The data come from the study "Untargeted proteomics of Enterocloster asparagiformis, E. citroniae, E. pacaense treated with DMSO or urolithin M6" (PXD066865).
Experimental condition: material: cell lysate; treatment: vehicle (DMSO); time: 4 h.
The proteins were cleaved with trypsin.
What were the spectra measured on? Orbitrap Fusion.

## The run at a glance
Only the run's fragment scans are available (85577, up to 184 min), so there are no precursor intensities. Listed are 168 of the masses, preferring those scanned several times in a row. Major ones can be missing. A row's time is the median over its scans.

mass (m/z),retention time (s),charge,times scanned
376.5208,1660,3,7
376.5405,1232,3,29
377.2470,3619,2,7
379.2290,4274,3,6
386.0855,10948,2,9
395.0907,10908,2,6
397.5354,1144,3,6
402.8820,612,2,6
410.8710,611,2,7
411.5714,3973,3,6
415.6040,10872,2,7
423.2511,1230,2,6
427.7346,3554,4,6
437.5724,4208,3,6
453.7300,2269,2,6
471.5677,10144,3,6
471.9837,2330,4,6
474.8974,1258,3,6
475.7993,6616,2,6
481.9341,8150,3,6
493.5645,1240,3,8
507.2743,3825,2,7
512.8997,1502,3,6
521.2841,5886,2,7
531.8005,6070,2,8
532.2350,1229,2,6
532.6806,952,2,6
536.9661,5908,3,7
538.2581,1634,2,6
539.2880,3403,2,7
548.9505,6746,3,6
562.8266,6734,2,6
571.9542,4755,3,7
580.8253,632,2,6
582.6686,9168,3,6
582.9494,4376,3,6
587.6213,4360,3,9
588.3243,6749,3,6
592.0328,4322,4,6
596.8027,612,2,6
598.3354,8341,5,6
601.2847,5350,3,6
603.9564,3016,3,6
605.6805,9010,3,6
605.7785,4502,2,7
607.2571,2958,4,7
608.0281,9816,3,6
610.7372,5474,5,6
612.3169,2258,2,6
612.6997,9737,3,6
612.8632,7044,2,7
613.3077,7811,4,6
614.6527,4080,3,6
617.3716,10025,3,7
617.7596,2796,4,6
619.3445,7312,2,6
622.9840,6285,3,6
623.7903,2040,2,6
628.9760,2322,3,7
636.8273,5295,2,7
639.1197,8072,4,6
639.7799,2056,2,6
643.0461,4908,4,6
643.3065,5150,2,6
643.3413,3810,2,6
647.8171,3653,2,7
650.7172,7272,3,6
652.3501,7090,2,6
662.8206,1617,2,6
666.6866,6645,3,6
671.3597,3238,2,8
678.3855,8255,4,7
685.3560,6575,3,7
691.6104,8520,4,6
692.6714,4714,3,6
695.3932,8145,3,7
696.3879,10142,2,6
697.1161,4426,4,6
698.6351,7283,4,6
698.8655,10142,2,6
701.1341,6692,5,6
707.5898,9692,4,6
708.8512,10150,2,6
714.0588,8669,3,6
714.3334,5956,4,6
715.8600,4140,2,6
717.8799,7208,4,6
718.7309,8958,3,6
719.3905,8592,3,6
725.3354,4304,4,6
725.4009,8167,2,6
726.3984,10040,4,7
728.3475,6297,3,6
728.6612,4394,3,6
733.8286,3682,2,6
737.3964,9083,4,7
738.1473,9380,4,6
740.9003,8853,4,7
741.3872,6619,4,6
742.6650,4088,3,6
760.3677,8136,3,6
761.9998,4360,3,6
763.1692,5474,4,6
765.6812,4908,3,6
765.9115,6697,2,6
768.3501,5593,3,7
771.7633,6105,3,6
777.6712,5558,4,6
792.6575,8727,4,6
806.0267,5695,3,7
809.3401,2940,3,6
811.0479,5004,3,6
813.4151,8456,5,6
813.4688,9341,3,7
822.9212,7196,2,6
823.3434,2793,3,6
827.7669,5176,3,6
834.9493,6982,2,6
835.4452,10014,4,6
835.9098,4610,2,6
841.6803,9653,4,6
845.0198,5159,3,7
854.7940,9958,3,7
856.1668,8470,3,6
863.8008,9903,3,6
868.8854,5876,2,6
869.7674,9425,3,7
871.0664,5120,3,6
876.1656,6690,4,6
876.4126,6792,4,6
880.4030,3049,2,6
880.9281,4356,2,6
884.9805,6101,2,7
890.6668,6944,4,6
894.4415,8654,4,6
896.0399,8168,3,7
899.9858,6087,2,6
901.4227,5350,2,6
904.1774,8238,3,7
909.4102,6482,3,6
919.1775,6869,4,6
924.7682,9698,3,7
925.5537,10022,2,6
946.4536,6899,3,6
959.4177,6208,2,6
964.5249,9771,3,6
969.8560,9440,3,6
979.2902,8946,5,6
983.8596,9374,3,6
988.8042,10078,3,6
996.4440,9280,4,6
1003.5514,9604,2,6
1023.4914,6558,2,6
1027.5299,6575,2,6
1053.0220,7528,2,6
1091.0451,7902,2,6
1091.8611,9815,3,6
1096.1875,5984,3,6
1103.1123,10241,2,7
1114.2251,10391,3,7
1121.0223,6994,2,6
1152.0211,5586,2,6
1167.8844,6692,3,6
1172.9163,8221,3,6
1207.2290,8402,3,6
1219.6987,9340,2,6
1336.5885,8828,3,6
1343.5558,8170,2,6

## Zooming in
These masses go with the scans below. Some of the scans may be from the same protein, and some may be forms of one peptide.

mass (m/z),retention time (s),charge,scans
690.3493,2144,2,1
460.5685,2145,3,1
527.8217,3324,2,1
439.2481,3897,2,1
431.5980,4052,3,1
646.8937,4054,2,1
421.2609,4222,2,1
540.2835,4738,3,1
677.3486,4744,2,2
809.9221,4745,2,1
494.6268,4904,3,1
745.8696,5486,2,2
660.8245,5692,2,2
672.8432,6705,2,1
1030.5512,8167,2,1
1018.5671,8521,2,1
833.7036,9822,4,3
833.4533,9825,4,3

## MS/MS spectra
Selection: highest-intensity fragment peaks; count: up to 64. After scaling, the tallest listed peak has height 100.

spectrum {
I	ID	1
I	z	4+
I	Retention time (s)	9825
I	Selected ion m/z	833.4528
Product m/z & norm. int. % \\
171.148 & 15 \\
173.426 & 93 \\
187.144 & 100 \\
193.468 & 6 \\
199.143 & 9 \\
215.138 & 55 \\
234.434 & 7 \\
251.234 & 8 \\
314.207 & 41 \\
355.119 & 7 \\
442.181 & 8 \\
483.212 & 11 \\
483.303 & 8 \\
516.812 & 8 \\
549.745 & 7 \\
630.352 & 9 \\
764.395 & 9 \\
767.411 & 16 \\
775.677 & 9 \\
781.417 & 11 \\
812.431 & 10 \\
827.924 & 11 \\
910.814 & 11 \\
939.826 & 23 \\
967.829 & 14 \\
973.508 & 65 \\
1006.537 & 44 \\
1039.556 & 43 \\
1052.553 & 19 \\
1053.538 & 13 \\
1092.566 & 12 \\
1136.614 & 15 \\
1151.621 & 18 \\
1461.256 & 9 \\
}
Fragment assignments: 630.352 is y5; 767.411 is y6 +H; 1052.553 is y9 +DAV; 1151.621 is y10 +V; 1136.614 is y20 2+; 910.814 is y24 3+; 939.826 is y25 3+ +S; 973.508 is y26 3+ +T; 1006.537 is y27 3+ +V; 1039.556 is y28 3+ +V; 215.138 is b2 +TI; 314.207 is b3 +V; 187.144 is a2; 171.148 is internal VV-CO; 199.143 is internal VV
Rank 1: TIVVTSDETLEALREPALQIVDAVHNVLER 0.90
Source protein: Cell shape-determining protein MreB (mreB, A0A3E2VBV2, Enterocloster citroniae)

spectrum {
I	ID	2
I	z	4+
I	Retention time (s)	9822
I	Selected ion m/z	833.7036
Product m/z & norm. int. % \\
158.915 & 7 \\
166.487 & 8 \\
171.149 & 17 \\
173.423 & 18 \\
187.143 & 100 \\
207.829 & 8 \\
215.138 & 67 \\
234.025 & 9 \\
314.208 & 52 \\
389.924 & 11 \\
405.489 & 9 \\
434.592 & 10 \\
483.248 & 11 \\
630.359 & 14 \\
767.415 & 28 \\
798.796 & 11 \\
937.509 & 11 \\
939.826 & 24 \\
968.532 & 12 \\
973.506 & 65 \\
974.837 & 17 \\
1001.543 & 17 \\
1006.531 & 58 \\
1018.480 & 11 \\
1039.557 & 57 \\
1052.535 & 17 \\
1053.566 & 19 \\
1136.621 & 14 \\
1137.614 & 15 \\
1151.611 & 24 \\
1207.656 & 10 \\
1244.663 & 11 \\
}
Fragment assignments: 630.359 is y5; 767.415 is y6 +H; 937.509 is y8 +AV; 1052.535 is y9 +D; 1151.611 is y10 +V; 1136.621 is y20 2+; 939.826 is y25 3+; 973.506 is y26 3+ +T; 1006.531 is y27 3+ +V; 1039.557 is y28 3+ +V; 215.138 is b2 +TI; 314.208 is b3 +V; 187.143 is a2
Rank 1: TIVVTSDETLEALREPALQIVDAVHNVLER picked at isotope +1 0.90
Source protein: Cell shape-determining protein MreB (mreB, A0A3E2VBV2, Enterocloster citroniae)

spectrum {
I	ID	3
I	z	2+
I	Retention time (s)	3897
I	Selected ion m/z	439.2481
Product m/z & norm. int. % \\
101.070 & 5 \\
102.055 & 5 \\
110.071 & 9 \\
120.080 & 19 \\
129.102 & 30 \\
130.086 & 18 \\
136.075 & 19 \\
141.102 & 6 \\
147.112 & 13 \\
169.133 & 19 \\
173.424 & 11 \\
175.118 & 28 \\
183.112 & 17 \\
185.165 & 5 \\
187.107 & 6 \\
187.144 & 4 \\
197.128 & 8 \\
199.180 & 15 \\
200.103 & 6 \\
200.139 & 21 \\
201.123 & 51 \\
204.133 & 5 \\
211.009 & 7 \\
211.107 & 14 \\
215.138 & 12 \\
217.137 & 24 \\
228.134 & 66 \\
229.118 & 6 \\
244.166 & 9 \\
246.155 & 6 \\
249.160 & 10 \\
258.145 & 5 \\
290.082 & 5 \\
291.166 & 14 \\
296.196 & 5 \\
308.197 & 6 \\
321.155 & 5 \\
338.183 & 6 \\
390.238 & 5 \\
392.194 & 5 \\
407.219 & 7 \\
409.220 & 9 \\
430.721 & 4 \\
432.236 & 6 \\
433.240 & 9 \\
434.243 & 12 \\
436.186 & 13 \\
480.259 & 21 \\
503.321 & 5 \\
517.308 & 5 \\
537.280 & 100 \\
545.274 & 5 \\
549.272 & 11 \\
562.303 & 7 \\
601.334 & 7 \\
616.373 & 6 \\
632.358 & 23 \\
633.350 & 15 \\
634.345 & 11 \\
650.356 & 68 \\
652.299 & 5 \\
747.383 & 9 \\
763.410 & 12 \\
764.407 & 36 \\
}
Fragment assignments: 175.118 is y1 +R; 338.183 is y2 +Y; 409.220 is y3 +A; 480.259 is y4 +A; 537.280 is y5 +G; 650.356 is y6 +I; 764.407 is y7 +N; 228.134 is b2 +IN; 321.155 is y2-NH3; 392.194 is y3-NH3; 747.383 is y7-NH3; 211.107 is b2-NH3; 200.139 is a2; 200.103 is internal GAA; 136.075 is imm(Y)
Rank 1: INIGAAYR 0.99
Source protein: Cell shape-determining protein MreB (mreB, A0A3E2VBV2, Enterocloster citroniae)

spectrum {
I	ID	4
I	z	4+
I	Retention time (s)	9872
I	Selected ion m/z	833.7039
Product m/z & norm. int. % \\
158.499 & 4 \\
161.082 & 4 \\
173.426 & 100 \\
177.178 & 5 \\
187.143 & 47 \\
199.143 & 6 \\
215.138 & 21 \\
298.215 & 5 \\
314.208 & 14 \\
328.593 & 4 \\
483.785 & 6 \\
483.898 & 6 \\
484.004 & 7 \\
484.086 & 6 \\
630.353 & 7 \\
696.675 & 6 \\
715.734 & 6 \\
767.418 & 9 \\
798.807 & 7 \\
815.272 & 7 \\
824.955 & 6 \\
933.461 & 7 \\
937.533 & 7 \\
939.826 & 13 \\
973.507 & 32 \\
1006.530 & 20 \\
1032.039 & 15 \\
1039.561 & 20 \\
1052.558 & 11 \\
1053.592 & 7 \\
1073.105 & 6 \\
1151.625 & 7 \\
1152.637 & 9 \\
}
Fragment assignments: 630.353 is y5; 767.418 is y6 +H; 937.533 is y8 +AV; 1052.558 is y9 +D; 1151.625 is y10 +V; 939.826 is y25 3+; 973.507 is y26 3+ +T; 1006.530 is y27 3+ +V; 1039.561 is y28 3+ +V; 215.138 is b2 +TI; 314.208 is b3 +V; 187.143 is a2; 199.143 is internal VV; 1152.637 is y10 isotope
Rank 1: TIVVTSDETLEALREPALQIVDAVHNVLER picked at isotope +1 0.90
Source protein: Cell shape-determining protein MreB (mreB, A0A3E2VBV2, Enterocloster citroniae)

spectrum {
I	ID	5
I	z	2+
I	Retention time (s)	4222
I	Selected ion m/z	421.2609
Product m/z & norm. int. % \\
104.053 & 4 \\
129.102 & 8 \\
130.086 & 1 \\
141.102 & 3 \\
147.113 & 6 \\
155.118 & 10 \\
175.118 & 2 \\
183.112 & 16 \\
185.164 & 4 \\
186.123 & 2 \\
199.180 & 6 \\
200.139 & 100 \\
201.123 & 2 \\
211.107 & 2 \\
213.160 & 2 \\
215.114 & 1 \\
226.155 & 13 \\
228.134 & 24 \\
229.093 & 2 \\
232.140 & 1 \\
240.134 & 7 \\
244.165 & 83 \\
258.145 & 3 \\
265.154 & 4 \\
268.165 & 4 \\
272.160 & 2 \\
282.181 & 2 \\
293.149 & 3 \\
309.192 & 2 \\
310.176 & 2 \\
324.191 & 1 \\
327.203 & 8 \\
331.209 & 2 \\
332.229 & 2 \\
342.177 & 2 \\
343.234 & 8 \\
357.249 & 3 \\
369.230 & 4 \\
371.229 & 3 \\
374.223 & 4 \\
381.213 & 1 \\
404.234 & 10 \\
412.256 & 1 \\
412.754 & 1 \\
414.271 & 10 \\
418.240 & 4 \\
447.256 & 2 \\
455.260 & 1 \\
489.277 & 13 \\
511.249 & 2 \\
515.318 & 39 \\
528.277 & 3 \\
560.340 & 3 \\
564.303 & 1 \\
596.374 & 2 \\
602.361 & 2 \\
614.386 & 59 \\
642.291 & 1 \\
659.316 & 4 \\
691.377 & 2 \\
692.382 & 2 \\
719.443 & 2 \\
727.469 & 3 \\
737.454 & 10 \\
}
Fragment assignments: 147.113 is y1 +K; 244.165 is y2 +P; 357.249 is y3 +L; 414.271 is y4 +G; 515.318 is y5 +T; 614.386 is y6 +V; 727.469 is y7 +L; 228.134 is b2 +NL; 327.203 is b3 +V; 129.102 is y1-H2O; 130.086 is y1-NH3; 226.155 is y2-H2O; 596.374 is y6-H2O; 211.107 is b2-NH3; 309.192 is b3-H2O; 310.176 is b3-NH3; 200.139 is a2; 412.256 is precursor-H2O 2+; 183.112 is internal VT-H2O; 185.164 is internal LV-CO; 201.123 is internal VT; 213.160 is internal LV; 240.134 is internal VTG-H2O; 258.145 is internal VTG; 268.165 is internal GLP; 272.160 is internal TGL; 371.229 is internal LVTG; 412.754 is precursor-H2O 2+ isotope
Rank 1: NLVTGLPK 0.99
Source protein: Cell shape-determining protein MreB (mreB, A0A3E2VBV2, Enterocloster citroniae)

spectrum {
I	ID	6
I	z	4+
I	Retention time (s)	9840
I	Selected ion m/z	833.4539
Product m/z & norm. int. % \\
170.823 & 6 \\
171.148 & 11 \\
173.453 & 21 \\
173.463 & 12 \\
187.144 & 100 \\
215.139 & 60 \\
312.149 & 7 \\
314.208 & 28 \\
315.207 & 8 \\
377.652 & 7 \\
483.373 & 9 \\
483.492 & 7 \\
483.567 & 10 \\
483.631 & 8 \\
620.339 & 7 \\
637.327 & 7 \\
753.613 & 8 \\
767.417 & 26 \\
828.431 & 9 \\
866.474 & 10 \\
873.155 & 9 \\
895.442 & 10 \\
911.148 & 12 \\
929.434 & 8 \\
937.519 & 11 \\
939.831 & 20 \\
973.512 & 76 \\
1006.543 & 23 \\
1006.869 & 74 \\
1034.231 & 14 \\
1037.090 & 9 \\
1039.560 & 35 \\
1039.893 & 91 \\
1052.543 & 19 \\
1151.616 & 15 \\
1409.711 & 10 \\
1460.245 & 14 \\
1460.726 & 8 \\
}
Same precursor as scan 1 and at about the same time. The peaks in common include that scan's b3, y6, y9, y10, y25 3+, y26 3+, y27 3+ and y28 3+.
Fragment assignments: 767.417 is y6; 866.474 is y7 +V; 937.519 is y8 +A; 1052.543 is y9 +D; 1151.616 is y10 +V; 939.831 is y25 3+; 973.512 is y26 3+ +T; 1006.543 is y27 3+ +V; 1039.560 is y28 3+ +V; 215.139 is b2 +TI; 314.208 is b3 +V; 187.144 is a2; 1006.869 is y27 3+ isotope; 1039.893 is y28 3+ isotope
Rank 1: TIVVTSDETLEALREPALQIVDAVHNVLER 0.90
Source protein: Cell shape-determining protein MreB (mreB, A0A3E2VBV2, Enterocloster citroniae)

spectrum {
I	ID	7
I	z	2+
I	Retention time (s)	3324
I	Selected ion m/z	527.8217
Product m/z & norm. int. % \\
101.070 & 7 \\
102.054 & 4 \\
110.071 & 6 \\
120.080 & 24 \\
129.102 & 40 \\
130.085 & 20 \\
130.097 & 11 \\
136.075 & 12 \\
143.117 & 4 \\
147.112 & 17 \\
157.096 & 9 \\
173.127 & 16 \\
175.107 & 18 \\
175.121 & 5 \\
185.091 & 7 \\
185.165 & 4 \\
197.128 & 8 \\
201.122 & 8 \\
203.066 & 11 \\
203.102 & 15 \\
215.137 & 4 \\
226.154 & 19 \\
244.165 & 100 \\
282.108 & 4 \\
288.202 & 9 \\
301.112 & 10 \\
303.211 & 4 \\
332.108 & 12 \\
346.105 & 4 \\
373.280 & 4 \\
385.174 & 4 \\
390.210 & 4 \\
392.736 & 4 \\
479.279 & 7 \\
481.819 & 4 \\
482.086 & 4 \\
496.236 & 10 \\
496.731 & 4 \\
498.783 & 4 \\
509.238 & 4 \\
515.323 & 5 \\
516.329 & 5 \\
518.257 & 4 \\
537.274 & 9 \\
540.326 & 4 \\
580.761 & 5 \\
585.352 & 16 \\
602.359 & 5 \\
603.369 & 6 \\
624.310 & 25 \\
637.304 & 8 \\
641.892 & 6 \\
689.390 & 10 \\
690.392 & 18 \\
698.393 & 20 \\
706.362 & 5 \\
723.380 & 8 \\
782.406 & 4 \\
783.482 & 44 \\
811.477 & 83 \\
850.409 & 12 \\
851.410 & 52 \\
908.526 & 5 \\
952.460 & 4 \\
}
Compared with scan 5, this peptide measures about 213.12 Da heavier. Recurring here: that scan's y1, y2 and y5. Moved by the same mass: that scan's b3 to 540.326 (b5 here).
Fragment assignments: 147.112 is y1 +K; 244.165 is y2 +P; 515.323 is y5 +TGL; 540.326 is b5; 698.393 is b7 +TG; 811.477 is b8 +L; 908.526 is b9 +P; 129.102 is y1-H2O; 130.085 is y1-NH3; 226.154 is y2-H2O; 783.482 is a8
Rank 1: GRNLVTGLPK 0.65
Source protein: Cell shape-determining protein MreB (mreB, A0A3E2VBV2, Enterocloster citroniae), if the peptide is right

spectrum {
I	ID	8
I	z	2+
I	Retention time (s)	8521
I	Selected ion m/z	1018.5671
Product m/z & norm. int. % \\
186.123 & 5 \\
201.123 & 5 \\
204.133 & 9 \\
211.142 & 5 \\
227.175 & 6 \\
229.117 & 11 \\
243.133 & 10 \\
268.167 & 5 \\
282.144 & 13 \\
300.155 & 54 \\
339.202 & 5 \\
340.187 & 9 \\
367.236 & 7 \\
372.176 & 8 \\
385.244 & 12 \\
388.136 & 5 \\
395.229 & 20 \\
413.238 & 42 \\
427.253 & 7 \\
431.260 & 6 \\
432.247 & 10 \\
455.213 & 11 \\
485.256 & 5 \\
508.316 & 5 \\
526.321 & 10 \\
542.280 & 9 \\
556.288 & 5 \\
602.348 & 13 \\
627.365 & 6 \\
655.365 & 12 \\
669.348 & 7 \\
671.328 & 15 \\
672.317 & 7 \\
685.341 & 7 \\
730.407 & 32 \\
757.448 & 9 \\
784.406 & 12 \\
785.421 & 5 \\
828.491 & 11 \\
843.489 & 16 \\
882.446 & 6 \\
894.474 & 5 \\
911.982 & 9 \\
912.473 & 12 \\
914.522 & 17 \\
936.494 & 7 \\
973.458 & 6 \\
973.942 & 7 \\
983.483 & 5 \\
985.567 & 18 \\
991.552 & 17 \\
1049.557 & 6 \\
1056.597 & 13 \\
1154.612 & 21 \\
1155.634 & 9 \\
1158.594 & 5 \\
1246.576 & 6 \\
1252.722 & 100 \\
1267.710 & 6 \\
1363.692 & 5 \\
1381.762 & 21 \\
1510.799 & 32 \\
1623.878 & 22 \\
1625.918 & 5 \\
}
Fragment assignments: 204.133 is y2 +GK; 432.247 is y4 +DI; 602.348 is y6 +GI; 730.407 is y8 +GA; 843.489 is y9 +I; 914.522 is y10 +A; 985.567 is y11 +A; 1056.597 is y12 +A; 1252.722 is y14 +PV; 1381.762 is y15 +E; 1510.799 is y16 +E; 1623.878 is y17 +I; 229.117 is b2 +EV; 300.155 is b3 +A; 413.238 is b4 +I; 526.321 is b5 +I; 655.365 is b6 +E; 784.406 is b7 +E; 186.123 is y2-H2O; 282.144 is b3-H2O; 395.229 is b4-H2O; 508.316 is b5-H2O; 201.123 is a2; 385.244 is a4; 627.365 is a6; 227.175 is internal II; 243.133 is internal IE; 339.202 is internal PVAA; 372.176 is internal IEE; 427.253 is internal AIIE; 455.213 is internal EEPV; 485.256 is internal IIEE
Rank 1: EVAIIEEPVAAAIGAGIDIGK 0.99
Source protein: Cell shape-determining protein MreB (mreB, A0A3E2VBV2, Enterocloster citroniae)

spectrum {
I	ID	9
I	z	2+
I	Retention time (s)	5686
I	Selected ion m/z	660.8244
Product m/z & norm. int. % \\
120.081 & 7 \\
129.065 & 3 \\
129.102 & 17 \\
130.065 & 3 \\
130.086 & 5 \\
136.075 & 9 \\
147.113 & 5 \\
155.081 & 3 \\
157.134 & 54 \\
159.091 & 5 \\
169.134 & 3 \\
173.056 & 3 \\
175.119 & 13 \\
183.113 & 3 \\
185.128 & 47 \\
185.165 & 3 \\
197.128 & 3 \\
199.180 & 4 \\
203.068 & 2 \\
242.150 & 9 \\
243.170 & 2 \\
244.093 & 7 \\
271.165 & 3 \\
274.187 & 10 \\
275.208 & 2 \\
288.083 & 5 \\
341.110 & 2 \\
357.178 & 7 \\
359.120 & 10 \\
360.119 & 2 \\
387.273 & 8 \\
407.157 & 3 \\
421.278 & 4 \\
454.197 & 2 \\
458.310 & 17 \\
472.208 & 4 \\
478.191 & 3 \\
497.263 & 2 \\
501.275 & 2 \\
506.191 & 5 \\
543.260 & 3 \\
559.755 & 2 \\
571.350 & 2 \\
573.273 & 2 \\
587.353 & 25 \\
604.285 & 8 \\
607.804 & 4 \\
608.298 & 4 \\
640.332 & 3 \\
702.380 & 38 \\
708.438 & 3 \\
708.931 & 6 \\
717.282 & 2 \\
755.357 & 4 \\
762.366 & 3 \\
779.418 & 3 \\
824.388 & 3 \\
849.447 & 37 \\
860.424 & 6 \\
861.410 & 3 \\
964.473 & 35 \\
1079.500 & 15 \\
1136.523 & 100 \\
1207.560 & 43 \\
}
Fragment assignments: 175.119 is y1 +R; 274.187 is y2 +V; 387.273 is y3 +L; 458.310 is y4 +A; 587.353 is y5 +E; 702.380 is y6 +D; 849.447 is y7 +F; 964.473 is y8 +D; 1079.500 is y9 +D; 1136.523 is y10 +G; 1207.560 is y11 +A; 604.285 is y11 2+; 185.128 is b2 +IA; 242.150 is b3 +G; 357.178 is b4 +D; 472.208 is b5 +D; 559.755 is y10-H2O 2+; 454.197 is b5-H2O; 157.134 is a2; 129.065 is internal AG; 173.056 is internal GD; 244.093 is internal AGD; 288.083 is internal GDD; 359.120 is internal AGDD; 120.081 is imm(F)
Rank 1: IAGDDFDEALVR 0.99
Source protein: Cell shape-determining protein MreB (mreB, A0A3E2VBV2, Enterocloster citroniae)

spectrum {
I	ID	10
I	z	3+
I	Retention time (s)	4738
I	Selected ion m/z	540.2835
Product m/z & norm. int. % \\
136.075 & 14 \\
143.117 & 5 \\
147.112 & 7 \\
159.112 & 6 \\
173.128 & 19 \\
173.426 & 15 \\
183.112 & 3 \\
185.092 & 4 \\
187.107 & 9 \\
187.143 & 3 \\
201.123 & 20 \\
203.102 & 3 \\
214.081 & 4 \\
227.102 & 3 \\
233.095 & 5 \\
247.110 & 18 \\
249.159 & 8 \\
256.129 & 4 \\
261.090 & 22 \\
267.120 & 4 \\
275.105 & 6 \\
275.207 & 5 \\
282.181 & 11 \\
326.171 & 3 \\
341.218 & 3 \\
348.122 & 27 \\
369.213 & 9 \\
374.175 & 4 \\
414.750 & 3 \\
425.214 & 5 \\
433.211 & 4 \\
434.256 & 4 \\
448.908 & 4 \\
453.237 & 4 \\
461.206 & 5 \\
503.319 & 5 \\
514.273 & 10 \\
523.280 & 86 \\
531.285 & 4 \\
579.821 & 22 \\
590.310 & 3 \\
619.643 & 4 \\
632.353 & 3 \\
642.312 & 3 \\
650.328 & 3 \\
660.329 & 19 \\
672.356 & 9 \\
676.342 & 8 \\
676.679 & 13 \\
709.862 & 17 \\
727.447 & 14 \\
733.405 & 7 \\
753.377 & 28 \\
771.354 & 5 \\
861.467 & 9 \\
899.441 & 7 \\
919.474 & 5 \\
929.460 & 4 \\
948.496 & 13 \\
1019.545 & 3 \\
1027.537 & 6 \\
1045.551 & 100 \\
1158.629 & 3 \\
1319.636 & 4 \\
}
Fragment assignments: 147.112 is y1 +K; 275.207 is y2 +K; 503.319 is y4 +VE; 632.353 is y5 +E; 733.405 is y6 +T; 861.467 is y8 +GA; 948.496 is y9 +S; 1045.551 is y10 +P; 523.280 is y10 2+; 1158.629 is y11 +I; 579.821 is y11 2+; 1319.636 is y12 +C[+58.0055]; 660.329 is y12 2+; 709.862 is y13 2+ +V; 753.377 is y14 2+ +S; 201.123 is b2 +IS; 461.206 is b4 +VC[+58.0055]; 1027.537 is y10-H2O; 514.273 is y10-H2O 2+; 183.112 is b2-H2O; 282.181 is b3-H2O; 173.128 is a2; 433.211 is a4; 159.112 is internal SV-CO; 185.092 is internal PS; 187.107 is internal SV; 233.095 is internal VC[+58.0055]-CO; 247.110 is internal C[+58.0055]I-CO; 261.090 is internal VC[+58.0055]; 275.105 is internal C[+58.0055]I; 348.122 is internal SVC[+58.0055]; 374.175 is internal VC[+58.0055]I
Rank 1: ISVC[+58.0055]IPSGATEVEKK 0.90
Source protein: Cell shape-determining protein MreB (mreB, A0A3E2VBV2, Enterocloster citroniae)

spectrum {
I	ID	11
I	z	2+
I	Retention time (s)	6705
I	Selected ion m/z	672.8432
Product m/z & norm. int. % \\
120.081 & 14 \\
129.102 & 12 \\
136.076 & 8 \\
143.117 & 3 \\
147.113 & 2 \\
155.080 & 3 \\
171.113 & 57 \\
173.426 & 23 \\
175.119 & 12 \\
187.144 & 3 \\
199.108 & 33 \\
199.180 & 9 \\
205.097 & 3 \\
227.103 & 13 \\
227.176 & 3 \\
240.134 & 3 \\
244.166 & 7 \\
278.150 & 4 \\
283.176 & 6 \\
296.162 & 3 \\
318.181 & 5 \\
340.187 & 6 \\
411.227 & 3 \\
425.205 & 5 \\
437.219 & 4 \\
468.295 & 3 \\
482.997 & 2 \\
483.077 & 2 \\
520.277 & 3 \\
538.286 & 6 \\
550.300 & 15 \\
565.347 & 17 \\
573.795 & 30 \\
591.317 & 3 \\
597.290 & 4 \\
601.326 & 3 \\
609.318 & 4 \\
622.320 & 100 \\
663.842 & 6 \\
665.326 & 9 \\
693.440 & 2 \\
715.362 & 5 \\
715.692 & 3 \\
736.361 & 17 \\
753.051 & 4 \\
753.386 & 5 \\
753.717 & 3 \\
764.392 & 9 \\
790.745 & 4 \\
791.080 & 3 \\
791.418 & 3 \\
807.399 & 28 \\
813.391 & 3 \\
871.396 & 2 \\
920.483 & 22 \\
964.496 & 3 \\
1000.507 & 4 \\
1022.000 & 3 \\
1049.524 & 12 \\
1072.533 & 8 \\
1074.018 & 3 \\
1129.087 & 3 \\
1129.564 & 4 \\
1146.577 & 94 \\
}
Fragment assignments: 175.119 is y1 +R; 437.219 is y3 +FD; 550.300 is y4 +I; 665.326 is y5 +D; 736.361 is y6 +A; 807.399 is y7 +A; 920.483 is y8 +L; 1049.524 is y9 +E; 1146.577 is y10 +P; 573.795 is y10 2+; 622.320 is y11 2+ +P; 199.108 is b2 +TP; 296.162 is b3 +P; 425.205 is b4 +E; 538.286 is b5 +L; 609.318 is b6 +A; 1129.564 is y10-NH3; 278.150 is b3-H2O; 520.277 is b5-H2O; 591.317 is b6-H2O; 171.113 is a2; 663.842 is precursor-H2O 2+; 227.103 is internal PE; 340.187 is internal PEL; 411.227 is internal PELA; 597.290 is internal PELAAD; 120.081 is imm(F)
Rank 1: TPPELAADIFDR 0.99
Source protein: Cell shape-determining protein MreB (mreB, A0A3E2VBV2, Enterocloster citroniae)
Likely also present: FGILITDESNRITEFEEKPPVPR/4 at m/z 672.61, with 205.097 is b2; 318.181 is b3; 468.295 is y4; 565.347 is y5; 693.440 is y6

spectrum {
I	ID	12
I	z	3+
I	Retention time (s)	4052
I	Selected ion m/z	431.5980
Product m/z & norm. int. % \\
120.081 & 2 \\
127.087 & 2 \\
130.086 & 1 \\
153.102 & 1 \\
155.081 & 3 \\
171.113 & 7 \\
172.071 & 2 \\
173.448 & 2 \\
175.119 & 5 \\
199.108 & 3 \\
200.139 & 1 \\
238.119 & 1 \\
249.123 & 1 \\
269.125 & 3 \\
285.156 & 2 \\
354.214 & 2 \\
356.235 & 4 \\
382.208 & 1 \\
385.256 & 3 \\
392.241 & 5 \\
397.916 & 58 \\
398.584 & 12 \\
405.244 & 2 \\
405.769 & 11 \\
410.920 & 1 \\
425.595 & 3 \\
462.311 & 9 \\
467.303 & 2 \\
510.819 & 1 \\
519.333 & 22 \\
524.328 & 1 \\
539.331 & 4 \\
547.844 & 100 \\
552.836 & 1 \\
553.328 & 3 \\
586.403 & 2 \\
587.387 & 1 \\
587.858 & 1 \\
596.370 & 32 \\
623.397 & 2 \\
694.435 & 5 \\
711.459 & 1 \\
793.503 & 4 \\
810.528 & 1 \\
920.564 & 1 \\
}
Fragment assignments: 175.119 is y1 +R; 385.256 is y3 +PL; 711.459 is y6 +AVR; 356.235 is y6 2+; 810.528 is y7 +V; 405.769 is y7 2+; 462.311 is y8 2+ +I; 519.333 is y9 2+ +N; 547.844 is y10 2+ +G; 596.370 is y11 2+ +P; 397.916 is y11 3+; 199.108 is b2 +TP; 524.328 is y4-NH3; 623.397 is y5-NH3; 694.435 is y6-NH3; 793.503 is y7-NH3; 510.819 is y9-NH3 2+; 539.331 is y10-NH3 2+; 587.858 is y11-NH3 2+; 238.119 is b3-H2O; 171.113 is a2; 425.595 is precursor-H2O 3+; 127.087 is internal PG-CO; 155.081 is internal PG; 172.071 is internal GN; 269.125 is internal PGN; 285.156 is internal GNI; 382.208 is internal PGNI
Rank 1: TPGNIVAVRPLR 0.99
Source protein: Cell shape-determining protein MreB (mreB, A0A3E2VBV2, Enterocloster citroniae)

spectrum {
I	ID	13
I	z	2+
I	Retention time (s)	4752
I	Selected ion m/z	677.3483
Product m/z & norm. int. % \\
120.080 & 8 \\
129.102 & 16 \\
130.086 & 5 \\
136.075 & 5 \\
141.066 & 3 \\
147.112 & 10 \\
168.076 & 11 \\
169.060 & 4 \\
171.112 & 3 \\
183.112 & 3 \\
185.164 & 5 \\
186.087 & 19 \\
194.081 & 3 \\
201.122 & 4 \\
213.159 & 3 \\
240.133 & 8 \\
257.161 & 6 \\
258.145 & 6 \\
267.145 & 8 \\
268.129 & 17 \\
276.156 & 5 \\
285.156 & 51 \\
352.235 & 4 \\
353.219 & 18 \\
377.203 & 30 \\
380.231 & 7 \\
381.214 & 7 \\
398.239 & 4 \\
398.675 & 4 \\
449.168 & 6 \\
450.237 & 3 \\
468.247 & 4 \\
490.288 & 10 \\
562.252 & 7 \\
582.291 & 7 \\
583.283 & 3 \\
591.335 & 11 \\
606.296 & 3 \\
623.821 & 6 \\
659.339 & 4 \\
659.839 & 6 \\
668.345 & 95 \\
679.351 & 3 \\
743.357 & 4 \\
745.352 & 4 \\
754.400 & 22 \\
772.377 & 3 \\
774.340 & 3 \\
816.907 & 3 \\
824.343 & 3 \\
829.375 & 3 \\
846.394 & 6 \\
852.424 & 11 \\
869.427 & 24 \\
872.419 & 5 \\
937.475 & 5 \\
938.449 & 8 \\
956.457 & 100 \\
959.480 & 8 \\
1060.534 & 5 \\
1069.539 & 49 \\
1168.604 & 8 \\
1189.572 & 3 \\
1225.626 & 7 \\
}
Fragment assignments: 147.112 is y1 +K; 276.156 is y2 +E; 377.203 is y3 +T; 490.288 is y4 +I; 591.335 is y5 +T; 754.400 is y6 +Y; 869.427 is y7 +D; 956.457 is y8 +S; 1069.539 is y9 +I; 1168.604 is y10 +V; 1225.626 is y11 +G; 186.087 is b2 +QG; 285.156 is b3 +V; 398.239 is b4 +I; 129.102 is y1-H2O; 130.086 is y1-NH3; 258.145 is y2-H2O; 938.449 is y8-H2O; 168.076 is b2-H2O; 169.060 is b2-NH3; 267.145 is b3-H2O; 268.129 is b3-NH3; 380.231 is b4-H2O; 381.214 is b4-NH3; 468.247 is b5-NH3; 582.291 is b6-H2O; 745.352 is b7-H2O; 846.394 is b8-H2O; 959.480 is b9-H2O; 1060.534 is b10-H2O; 1189.572 is b11-H2O; 257.161 is a3; 668.345 is precursor-H2O 2+; 183.112 is internal IS-H2O; 185.164 is internal VI-CO; 201.122 is internal IS; 213.159 is internal VI; 136.075 is imm(Y)
Rank 1: QGVISDYTITEK 0.99
Source protein: Cell shape-determining protein MreB (mreB, A0A3E2VBV2, Enterocloster citroniae)

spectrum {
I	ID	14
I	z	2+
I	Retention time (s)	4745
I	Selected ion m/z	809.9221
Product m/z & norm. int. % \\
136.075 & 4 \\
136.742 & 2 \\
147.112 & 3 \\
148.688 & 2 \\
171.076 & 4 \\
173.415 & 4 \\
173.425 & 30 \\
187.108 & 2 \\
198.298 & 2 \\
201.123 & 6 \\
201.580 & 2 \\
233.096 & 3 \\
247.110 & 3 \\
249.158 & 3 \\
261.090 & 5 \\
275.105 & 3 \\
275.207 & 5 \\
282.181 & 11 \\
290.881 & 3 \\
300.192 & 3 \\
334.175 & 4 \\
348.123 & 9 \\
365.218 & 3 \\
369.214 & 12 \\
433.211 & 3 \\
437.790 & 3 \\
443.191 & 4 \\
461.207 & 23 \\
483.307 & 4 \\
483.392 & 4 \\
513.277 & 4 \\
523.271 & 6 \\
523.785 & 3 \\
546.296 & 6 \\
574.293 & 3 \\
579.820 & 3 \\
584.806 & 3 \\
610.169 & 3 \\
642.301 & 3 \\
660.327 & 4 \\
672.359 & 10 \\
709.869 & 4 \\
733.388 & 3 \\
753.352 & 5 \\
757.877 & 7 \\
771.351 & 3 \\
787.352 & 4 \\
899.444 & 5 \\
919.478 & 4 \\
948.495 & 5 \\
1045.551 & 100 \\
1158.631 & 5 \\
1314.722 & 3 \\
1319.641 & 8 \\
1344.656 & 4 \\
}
The same neutral mass as scan 10, at another charge and at about the same time. Recurring here: that scan's y9, y10, y10 2+, y11, y11 2+, y12, y12 2+ and y13 2+.
Fragment assignments: 147.112 is y1 +K; 275.207 is y2 +K; 948.495 is y9; 1045.551 is y10 +P; 523.271 is y10 2+; 1158.631 is y11 +I; 579.820 is y11 2+; 1319.641 is y12 +C[+58.0055]; 660.327 is y12 2+; 709.869 is y13 2+ +V; 201.123 is b2 +IS; 300.192 is b3 +V; 461.207 is b4 +C[+58.0055]; 574.293 is b5 +I; 282.181 is b3-H2O; 443.191 is b4-H2O; 433.211 is a4; 546.296 is a5; 187.108 is internal SV; 233.096 is internal VC[+58.0055]-CO; 247.110 is internal C[+58.0055]I-CO; 261.090 is internal VC[+58.0055]; 275.105 is internal C[+58.0055]I; 348.123 is internal SVC[+58.0055]
Rank 1: ISVC[+58.0055]IPSGATEVEKK 0.90
Source protein: Cell shape-determining protein MreB (mreB, A0A3E2VBV2, Enterocloster citroniae)

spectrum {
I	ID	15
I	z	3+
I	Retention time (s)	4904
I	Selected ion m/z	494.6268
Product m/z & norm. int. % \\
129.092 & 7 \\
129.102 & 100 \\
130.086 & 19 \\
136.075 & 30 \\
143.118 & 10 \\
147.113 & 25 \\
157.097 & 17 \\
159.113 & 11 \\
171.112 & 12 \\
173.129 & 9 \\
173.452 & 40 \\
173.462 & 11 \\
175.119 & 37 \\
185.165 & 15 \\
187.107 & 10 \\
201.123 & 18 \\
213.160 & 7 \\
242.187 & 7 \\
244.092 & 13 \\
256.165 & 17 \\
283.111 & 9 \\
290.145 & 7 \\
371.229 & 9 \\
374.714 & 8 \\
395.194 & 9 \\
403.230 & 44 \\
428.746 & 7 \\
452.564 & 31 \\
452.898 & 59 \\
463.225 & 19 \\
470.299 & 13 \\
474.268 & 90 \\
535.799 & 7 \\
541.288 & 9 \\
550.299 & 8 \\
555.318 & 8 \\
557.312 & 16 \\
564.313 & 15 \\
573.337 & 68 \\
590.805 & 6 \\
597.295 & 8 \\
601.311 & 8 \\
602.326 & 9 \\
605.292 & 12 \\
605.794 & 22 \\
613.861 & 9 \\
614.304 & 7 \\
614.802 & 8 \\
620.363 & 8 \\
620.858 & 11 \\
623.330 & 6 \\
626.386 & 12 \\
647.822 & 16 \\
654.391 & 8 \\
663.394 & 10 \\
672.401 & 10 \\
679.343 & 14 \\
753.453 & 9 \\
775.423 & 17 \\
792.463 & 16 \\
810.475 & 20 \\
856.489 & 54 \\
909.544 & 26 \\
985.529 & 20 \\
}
Fragment assignments: 175.119 is y1 +R; 290.145 is y2 +D; 403.230 is y3 +I; 474.268 is y4 +A; 573.337 is y5 +V; 672.401 is y6 +V; 856.489 is y8 +PS; 428.746 is y8 2+; 985.529 is y9 +E; 557.312 is y10 2+ +K; 613.861 is y11 2+ +L; 663.394 is y12 2+ +V; 157.097 is b2 +GV; 256.165 is b3 +V; 626.386 is b6 +LKE; 810.475 is b8 +PS; 909.544 is b9 +V; 654.391 is b13 2+; 555.318 is y5-H2O; 792.463 is b8-H2O; 129.102 is a2; 143.118 is internal VA-CO; 159.113 is internal SV-CO; 171.112 is internal VA; 185.165 is internal VL-CO; 187.107 is internal SV; 213.160 is internal VL; 242.187 is internal LK; 371.229 is internal LKE; 470.299 is internal VLKE
Rank 1: GVVLKEPSVVAIDR 0.99
Source protein: Cell shape-determining protein MreB (mreB, A0A3E2VBV2, Enterocloster citroniae)

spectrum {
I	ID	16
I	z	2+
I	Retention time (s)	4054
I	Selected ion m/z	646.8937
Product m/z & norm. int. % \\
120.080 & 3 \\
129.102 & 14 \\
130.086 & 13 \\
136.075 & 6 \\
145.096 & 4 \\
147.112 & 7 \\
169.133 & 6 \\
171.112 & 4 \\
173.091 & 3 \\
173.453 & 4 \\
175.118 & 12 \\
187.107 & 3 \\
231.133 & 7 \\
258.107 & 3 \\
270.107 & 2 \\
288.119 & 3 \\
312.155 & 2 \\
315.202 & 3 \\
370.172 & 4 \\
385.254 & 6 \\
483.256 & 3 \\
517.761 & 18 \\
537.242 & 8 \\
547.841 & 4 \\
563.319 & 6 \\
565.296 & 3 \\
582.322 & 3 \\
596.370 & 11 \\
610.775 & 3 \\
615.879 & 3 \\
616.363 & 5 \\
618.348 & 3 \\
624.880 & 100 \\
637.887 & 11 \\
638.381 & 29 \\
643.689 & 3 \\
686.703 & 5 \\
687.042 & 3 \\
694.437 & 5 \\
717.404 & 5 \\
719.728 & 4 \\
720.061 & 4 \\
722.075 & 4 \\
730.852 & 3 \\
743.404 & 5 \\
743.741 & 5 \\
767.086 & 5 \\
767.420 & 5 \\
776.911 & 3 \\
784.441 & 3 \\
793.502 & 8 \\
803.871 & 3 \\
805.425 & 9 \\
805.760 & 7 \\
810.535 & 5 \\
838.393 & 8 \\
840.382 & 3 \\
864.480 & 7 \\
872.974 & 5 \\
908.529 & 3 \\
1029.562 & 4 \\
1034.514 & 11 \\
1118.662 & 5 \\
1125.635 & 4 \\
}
The same neutral mass as scan 12, at another charge and at about the same time. Shared peaks include scan 12's y1, y3, y7, y10 2+ and y11 2+.
Fragment assignments: 175.118 is y1 +R; 385.254 is y3 +PL; 810.535 is y7; 547.841 is y10 2+ +GNI; 596.370 is y11 2+ +P; 370.172 is b4; 483.256 is b5 +I; 582.322 is b6 +V; 908.529 is b9 +AVR; 1118.662 is b11 +PL; 694.437 is y6-NH3; 793.502 is y7-NH3; 565.296 is b6-NH3; 171.112 is a2; 637.887 is precursor-H2O 2+; 638.381 is precursor-NH3 2+
Rank 1: TPGNIVAVRPLR 0.99
Source protein: Cell shape-determining protein MreB (mreB, A0A3E2VBV2, Enterocloster citroniae)

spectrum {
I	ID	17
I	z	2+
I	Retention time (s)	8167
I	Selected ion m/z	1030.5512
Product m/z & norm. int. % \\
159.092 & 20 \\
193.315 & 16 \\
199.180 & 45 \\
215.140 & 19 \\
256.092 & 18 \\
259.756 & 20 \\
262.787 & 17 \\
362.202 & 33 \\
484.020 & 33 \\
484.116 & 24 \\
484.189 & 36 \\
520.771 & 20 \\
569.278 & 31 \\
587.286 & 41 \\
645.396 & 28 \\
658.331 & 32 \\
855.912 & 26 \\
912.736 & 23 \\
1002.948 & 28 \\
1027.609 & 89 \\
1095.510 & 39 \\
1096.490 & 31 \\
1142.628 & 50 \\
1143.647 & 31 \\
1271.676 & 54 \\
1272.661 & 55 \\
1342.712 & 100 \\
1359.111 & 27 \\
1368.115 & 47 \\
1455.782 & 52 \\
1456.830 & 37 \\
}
Fragment assignments: 362.202 is y4; 645.396 is y7 +VAI; 1027.609 is y11; 1142.628 is y12 +D; 1271.676 is y13 +E; 1342.712 is y14 +A; 1455.782 is y15 +I; 587.286 is b6-H2O
Rank 1: TGITTMIAEDPLTAVAIGTGK 0.90
Source protein: Cell shape-determining protein MreB (mreB, A0A3E2VBV2, Enterocloster citroniae)

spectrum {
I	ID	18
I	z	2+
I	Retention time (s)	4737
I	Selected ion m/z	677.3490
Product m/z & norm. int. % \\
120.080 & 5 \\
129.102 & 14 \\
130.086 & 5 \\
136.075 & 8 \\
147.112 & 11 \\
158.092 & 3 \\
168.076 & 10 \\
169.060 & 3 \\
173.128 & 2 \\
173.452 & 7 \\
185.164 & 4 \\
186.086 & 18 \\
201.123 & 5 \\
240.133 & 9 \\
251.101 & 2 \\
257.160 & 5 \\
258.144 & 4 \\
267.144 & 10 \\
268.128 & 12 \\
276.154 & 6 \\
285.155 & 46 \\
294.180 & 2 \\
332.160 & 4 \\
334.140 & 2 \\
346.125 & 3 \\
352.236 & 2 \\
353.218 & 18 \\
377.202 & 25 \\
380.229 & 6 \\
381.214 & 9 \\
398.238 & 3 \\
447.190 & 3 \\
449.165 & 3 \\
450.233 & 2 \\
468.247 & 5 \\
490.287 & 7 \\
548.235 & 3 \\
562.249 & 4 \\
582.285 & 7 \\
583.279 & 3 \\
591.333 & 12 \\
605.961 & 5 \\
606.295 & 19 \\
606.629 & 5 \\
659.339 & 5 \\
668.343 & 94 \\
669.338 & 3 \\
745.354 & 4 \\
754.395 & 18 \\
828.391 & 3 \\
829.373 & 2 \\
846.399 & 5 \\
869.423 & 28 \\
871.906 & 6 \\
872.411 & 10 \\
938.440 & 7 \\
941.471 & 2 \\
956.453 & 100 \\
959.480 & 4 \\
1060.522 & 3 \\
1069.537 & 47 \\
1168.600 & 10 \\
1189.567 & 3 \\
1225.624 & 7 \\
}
The same precursor as scan 13 and at about the same time. Recurring here: that scan's y4, y5, y6, y7, y8, y9, y10 and y11.
Fragment assignments: 147.112 is y1 +K; 276.154 is y2 +E; 377.202 is y3 +T; 490.287 is y4 +I; 591.333 is y5 +T; 754.395 is y6 +Y; 869.423 is y7 +D; 956.453 is y8 +S; 1069.537 is y9 +I; 1168.600 is y10 +V; 1225.624 is y11 +G; 186.086 is b2 +QG; 285.155 is b3 +V; 398.238 is b4 +I; 129.102 is y1-H2O; 130.086 is y1-NH3; 258.144 is y2-H2O; 938.440 is y8-H2O; 168.076 is b2-H2O; 169.060 is b2-NH3; 267.144 is b3-H2O; 268.128 is b3-NH3; 380.229 is b4-H2O; 381.214 is b4-NH3; 468.247 is b5-NH3; 582.285 is b6-H2O; 745.354 is b7-H2O; 846.399 is b8-H2O; 959.480 is b9-H2O; 1060.522 is b10-H2O; 1189.567 is b11-H2O; 158.092 is a2; 257.160 is a3; 668.343 is precursor-H2O 2+; 173.128 is internal IS-CO; 201.123 is internal IS; 136.075 is imm(Y)
Rank 1: QGVISDYTITEK 0.99
Source protein: Cell shape-determining protein MreB (mreB, A0A3E2VBV2, Enterocloster citroniae)

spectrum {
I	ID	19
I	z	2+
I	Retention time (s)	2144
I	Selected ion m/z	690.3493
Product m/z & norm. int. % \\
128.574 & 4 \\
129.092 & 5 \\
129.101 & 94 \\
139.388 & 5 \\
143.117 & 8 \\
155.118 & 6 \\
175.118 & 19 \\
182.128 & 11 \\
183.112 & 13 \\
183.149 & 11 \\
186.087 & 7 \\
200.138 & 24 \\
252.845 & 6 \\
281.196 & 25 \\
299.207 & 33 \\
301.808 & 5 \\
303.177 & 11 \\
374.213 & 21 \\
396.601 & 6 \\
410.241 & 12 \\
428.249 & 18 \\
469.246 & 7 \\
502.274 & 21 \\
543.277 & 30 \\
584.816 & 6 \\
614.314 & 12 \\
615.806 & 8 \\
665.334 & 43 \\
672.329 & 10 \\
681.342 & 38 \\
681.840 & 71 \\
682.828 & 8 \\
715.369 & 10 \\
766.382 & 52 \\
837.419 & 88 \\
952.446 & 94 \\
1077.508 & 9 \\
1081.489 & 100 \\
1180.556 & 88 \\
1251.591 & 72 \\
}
Fragment assignments: 175.118 is y1 +R; 303.177 is y3 +GA; 374.213 is y4 +A; 502.274 is y5 +Q; 665.334 is y6 +Y; 766.382 is y7 +T; 837.419 is y8 +A; 952.446 is y9 +D; 1081.489 is y10 +E; 1180.556 is y11 +V; 1251.591 is y12 +A; 200.138 is b2 +KA; 299.207 is b3 +V; 428.249 is b4 +E; 543.277 is b5 +D; 614.314 is b6 +A; 1077.508 is b10; 182.128 is b2-H2O; 183.112 is b2-NH3; 281.196 is b3-H2O; 410.241 is b4-H2O; 681.342 is precursor-H2O 2+; 681.840 is precursor-NH3 2+
Rank 1: KAVEDATYQAGAR 0.99
Source protein: Cell shape-determining protein MreB (mreB, A0A3E2VBV2, Enterocloster citroniae)

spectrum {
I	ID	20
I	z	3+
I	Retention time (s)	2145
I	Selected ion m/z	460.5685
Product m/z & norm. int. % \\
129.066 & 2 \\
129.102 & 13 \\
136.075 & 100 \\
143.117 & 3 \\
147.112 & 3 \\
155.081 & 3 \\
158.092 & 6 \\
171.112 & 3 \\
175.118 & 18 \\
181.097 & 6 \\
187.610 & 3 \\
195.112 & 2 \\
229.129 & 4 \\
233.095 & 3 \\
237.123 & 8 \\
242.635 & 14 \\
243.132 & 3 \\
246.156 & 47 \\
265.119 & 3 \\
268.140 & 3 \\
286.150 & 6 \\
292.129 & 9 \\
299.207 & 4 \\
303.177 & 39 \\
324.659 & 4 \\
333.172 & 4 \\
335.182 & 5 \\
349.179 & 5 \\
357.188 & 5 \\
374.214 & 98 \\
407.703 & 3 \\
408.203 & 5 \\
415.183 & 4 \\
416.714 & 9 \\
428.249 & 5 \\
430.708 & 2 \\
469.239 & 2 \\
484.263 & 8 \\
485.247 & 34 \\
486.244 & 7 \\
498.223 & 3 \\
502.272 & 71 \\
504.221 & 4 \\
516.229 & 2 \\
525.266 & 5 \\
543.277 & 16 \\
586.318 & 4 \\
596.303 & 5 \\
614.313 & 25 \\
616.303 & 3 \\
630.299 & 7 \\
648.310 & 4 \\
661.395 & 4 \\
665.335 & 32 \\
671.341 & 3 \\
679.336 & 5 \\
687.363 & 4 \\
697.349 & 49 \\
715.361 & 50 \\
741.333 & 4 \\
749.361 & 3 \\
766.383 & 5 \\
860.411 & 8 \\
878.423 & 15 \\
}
The same neutral mass as scan 19, in a different charge state and at about the same time. Shared peaks include scan 19's b5, b6, y1, y3, y4, y5, y6 and y7.
Fragment assignments: 175.118 is y1 +R; 246.156 is y2 +A; 303.177 is y3 +G; 374.214 is y4 +A; 187.610 is y4 2+; 502.272 is y5 +Q; 665.335 is y6 +Y; 333.172 is y6 2+; 766.383 is y7 +T; 299.207 is b3 +KAV; 428.249 is b4 +E; 543.277 is b5 +D; 614.313 is b6 +A; 715.361 is b7 +T; 878.423 is b8 +Y; 158.092 is y1-NH3; 229.129 is y2-NH3; 286.150 is y3-NH3; 357.188 is y4-NH3; 485.247 is y5-NH3; 648.310 is y6-NH3; 324.659 is y6-NH3 2+; 749.361 is y7-NH3; 525.266 is b5-H2O; 596.303 is b6-H2O; 697.349 is b7-H2O; 349.179 is b7-H2O 2+; 860.411 is b8-H2O; 430.708 is b8-H2O 2+; 586.318 is a6; 687.363 is a7; 129.066 is internal AG; 143.117 is internal AV-CO; 171.112 is internal AV; 237.123 is internal TY-CO; 265.119 is internal TY; 292.129 is internal YQ; 415.183 is internal AVED; 136.075 is imm(Y)
Rank 1: KAVEDATYQAGAR 0.99
Source protein: Cell shape-determining protein MreB (mreB, A0A3E2VBV2, Enterocloster citroniae)

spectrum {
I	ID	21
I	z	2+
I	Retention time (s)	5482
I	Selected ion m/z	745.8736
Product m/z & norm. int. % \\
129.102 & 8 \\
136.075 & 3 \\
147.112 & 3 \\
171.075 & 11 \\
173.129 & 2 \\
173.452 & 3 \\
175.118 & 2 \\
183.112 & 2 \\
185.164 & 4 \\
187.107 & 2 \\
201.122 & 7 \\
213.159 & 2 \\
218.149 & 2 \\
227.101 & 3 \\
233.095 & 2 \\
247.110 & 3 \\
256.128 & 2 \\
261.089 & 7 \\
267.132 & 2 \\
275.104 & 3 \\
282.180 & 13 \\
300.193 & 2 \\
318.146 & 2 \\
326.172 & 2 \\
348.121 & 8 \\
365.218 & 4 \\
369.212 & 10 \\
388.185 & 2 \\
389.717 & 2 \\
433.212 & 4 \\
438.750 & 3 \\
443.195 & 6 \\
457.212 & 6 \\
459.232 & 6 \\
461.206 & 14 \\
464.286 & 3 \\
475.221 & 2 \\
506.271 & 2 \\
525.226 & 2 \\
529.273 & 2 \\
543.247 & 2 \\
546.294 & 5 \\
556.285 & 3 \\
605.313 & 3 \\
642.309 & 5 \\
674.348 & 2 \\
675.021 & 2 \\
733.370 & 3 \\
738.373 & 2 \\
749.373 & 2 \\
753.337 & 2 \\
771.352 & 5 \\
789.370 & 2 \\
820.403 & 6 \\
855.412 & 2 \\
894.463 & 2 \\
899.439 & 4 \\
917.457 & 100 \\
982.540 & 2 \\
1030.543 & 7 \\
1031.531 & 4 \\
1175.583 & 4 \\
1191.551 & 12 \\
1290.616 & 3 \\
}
Against scan 10, the neutral mass is about 128.10 Da lighter. Recurring here: scan 10's b2, b4 and y1. Moved by the same mass, divided by the ion's charge: that scan's y6 to 605.313 (y5 here), y8 to 733.370 (y7 here), y9 to 820.403 (y8 here), y10 to 917.457 (y9 here), y10 2+ to 459.232 (y9 2+ here).
Fragment assignments: 147.112 is y1 +K; 605.313 is y5; 733.370 is y7 +GA; 820.403 is y8 +S; 917.457 is y9 +P; 459.232 is y9 2+; 1030.543 is y10 +I; 1191.551 is y11 +C[+58.0055]; 1290.616 is y12 +V; 201.122 is b2 +IS; 300.193 is b3 +V; 461.206 is b4 +C[+58.0055]; 129.102 is y1-H2O; 899.439 is y9-H2O; 183.112 is b2-H2O; 282.180 is b3-H2O; 443.195 is b4-H2O; 556.285 is b5-H2O; 173.129 is a2; 433.212 is a4; 187.107 is internal SV; 233.095 is internal VC[+58.0055]-CO; 247.110 is internal C[+58.0055]I-CO; 261.089 is internal VC[+58.0055]; 275.104 is internal C[+58.0055]I; 348.121 is internal SVC[+58.0055]
Rank 1: ISVC[+58.0055]IPSGATEVEK 0.90
Source protein: Cell shape-determining protein MreB (mreB, A0A3E2VBV2, Enterocloster citroniae)

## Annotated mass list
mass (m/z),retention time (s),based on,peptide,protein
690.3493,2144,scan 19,KAVEDATYQAGAR,mreB
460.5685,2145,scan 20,KAVEDATYQAGAR,mreB
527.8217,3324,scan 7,GRNLVTGLPK (uncertain),"mreB, if the peptide is right"
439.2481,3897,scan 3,INIGAAYR,mreB
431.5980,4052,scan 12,TPGNIVAVRPLR,mreB
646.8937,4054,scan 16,TPGNIVAVRPLR,mreB
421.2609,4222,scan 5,NLVTGLPK,mreB
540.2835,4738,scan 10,ISVC[+58.0055]IPSGATEVEKK,mreB
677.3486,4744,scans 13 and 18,QGVISDYTITEK,mreB
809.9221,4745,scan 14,ISVC[+58.0055]IPSGATEVEKK,mreB
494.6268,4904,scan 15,GVVLKEPSVVAIDR,mreB
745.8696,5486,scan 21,ISVC[+58.0055]IPSGATEVEK,mreB
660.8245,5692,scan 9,IAGDDFDEALVR,mreB
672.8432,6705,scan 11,TPPELAADIFDR,mreB
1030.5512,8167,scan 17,TGITTMIAEDPLTAVAIGTGK,mreB
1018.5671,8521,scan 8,EVAIIEEPVAAAIGAGIDIGK,mreB
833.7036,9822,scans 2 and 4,TIVVTSDETLEALREPALQIVDAVHNVLER picked at isotope +1,mreB
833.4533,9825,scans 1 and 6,TIVVTSDETLEALREPALQIVDAVHNVLER,mreB

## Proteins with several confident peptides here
- Scans 1, 2, 3, 4, 5, 6, 8, 9, 10, 11, 12, 13, 14, 15, 16, 17, 18, 19, 20 and 21: 13 peptides of Cell shape-determining protein MreB (mreB, A0A3E2VBV2, Enterocloster citroniae). These scans cover residues 26-39, 58-81, 101-148, 180-191, 211-218, 231-280 and 302-322 of its 346 residues. Scan 7 may belong here too.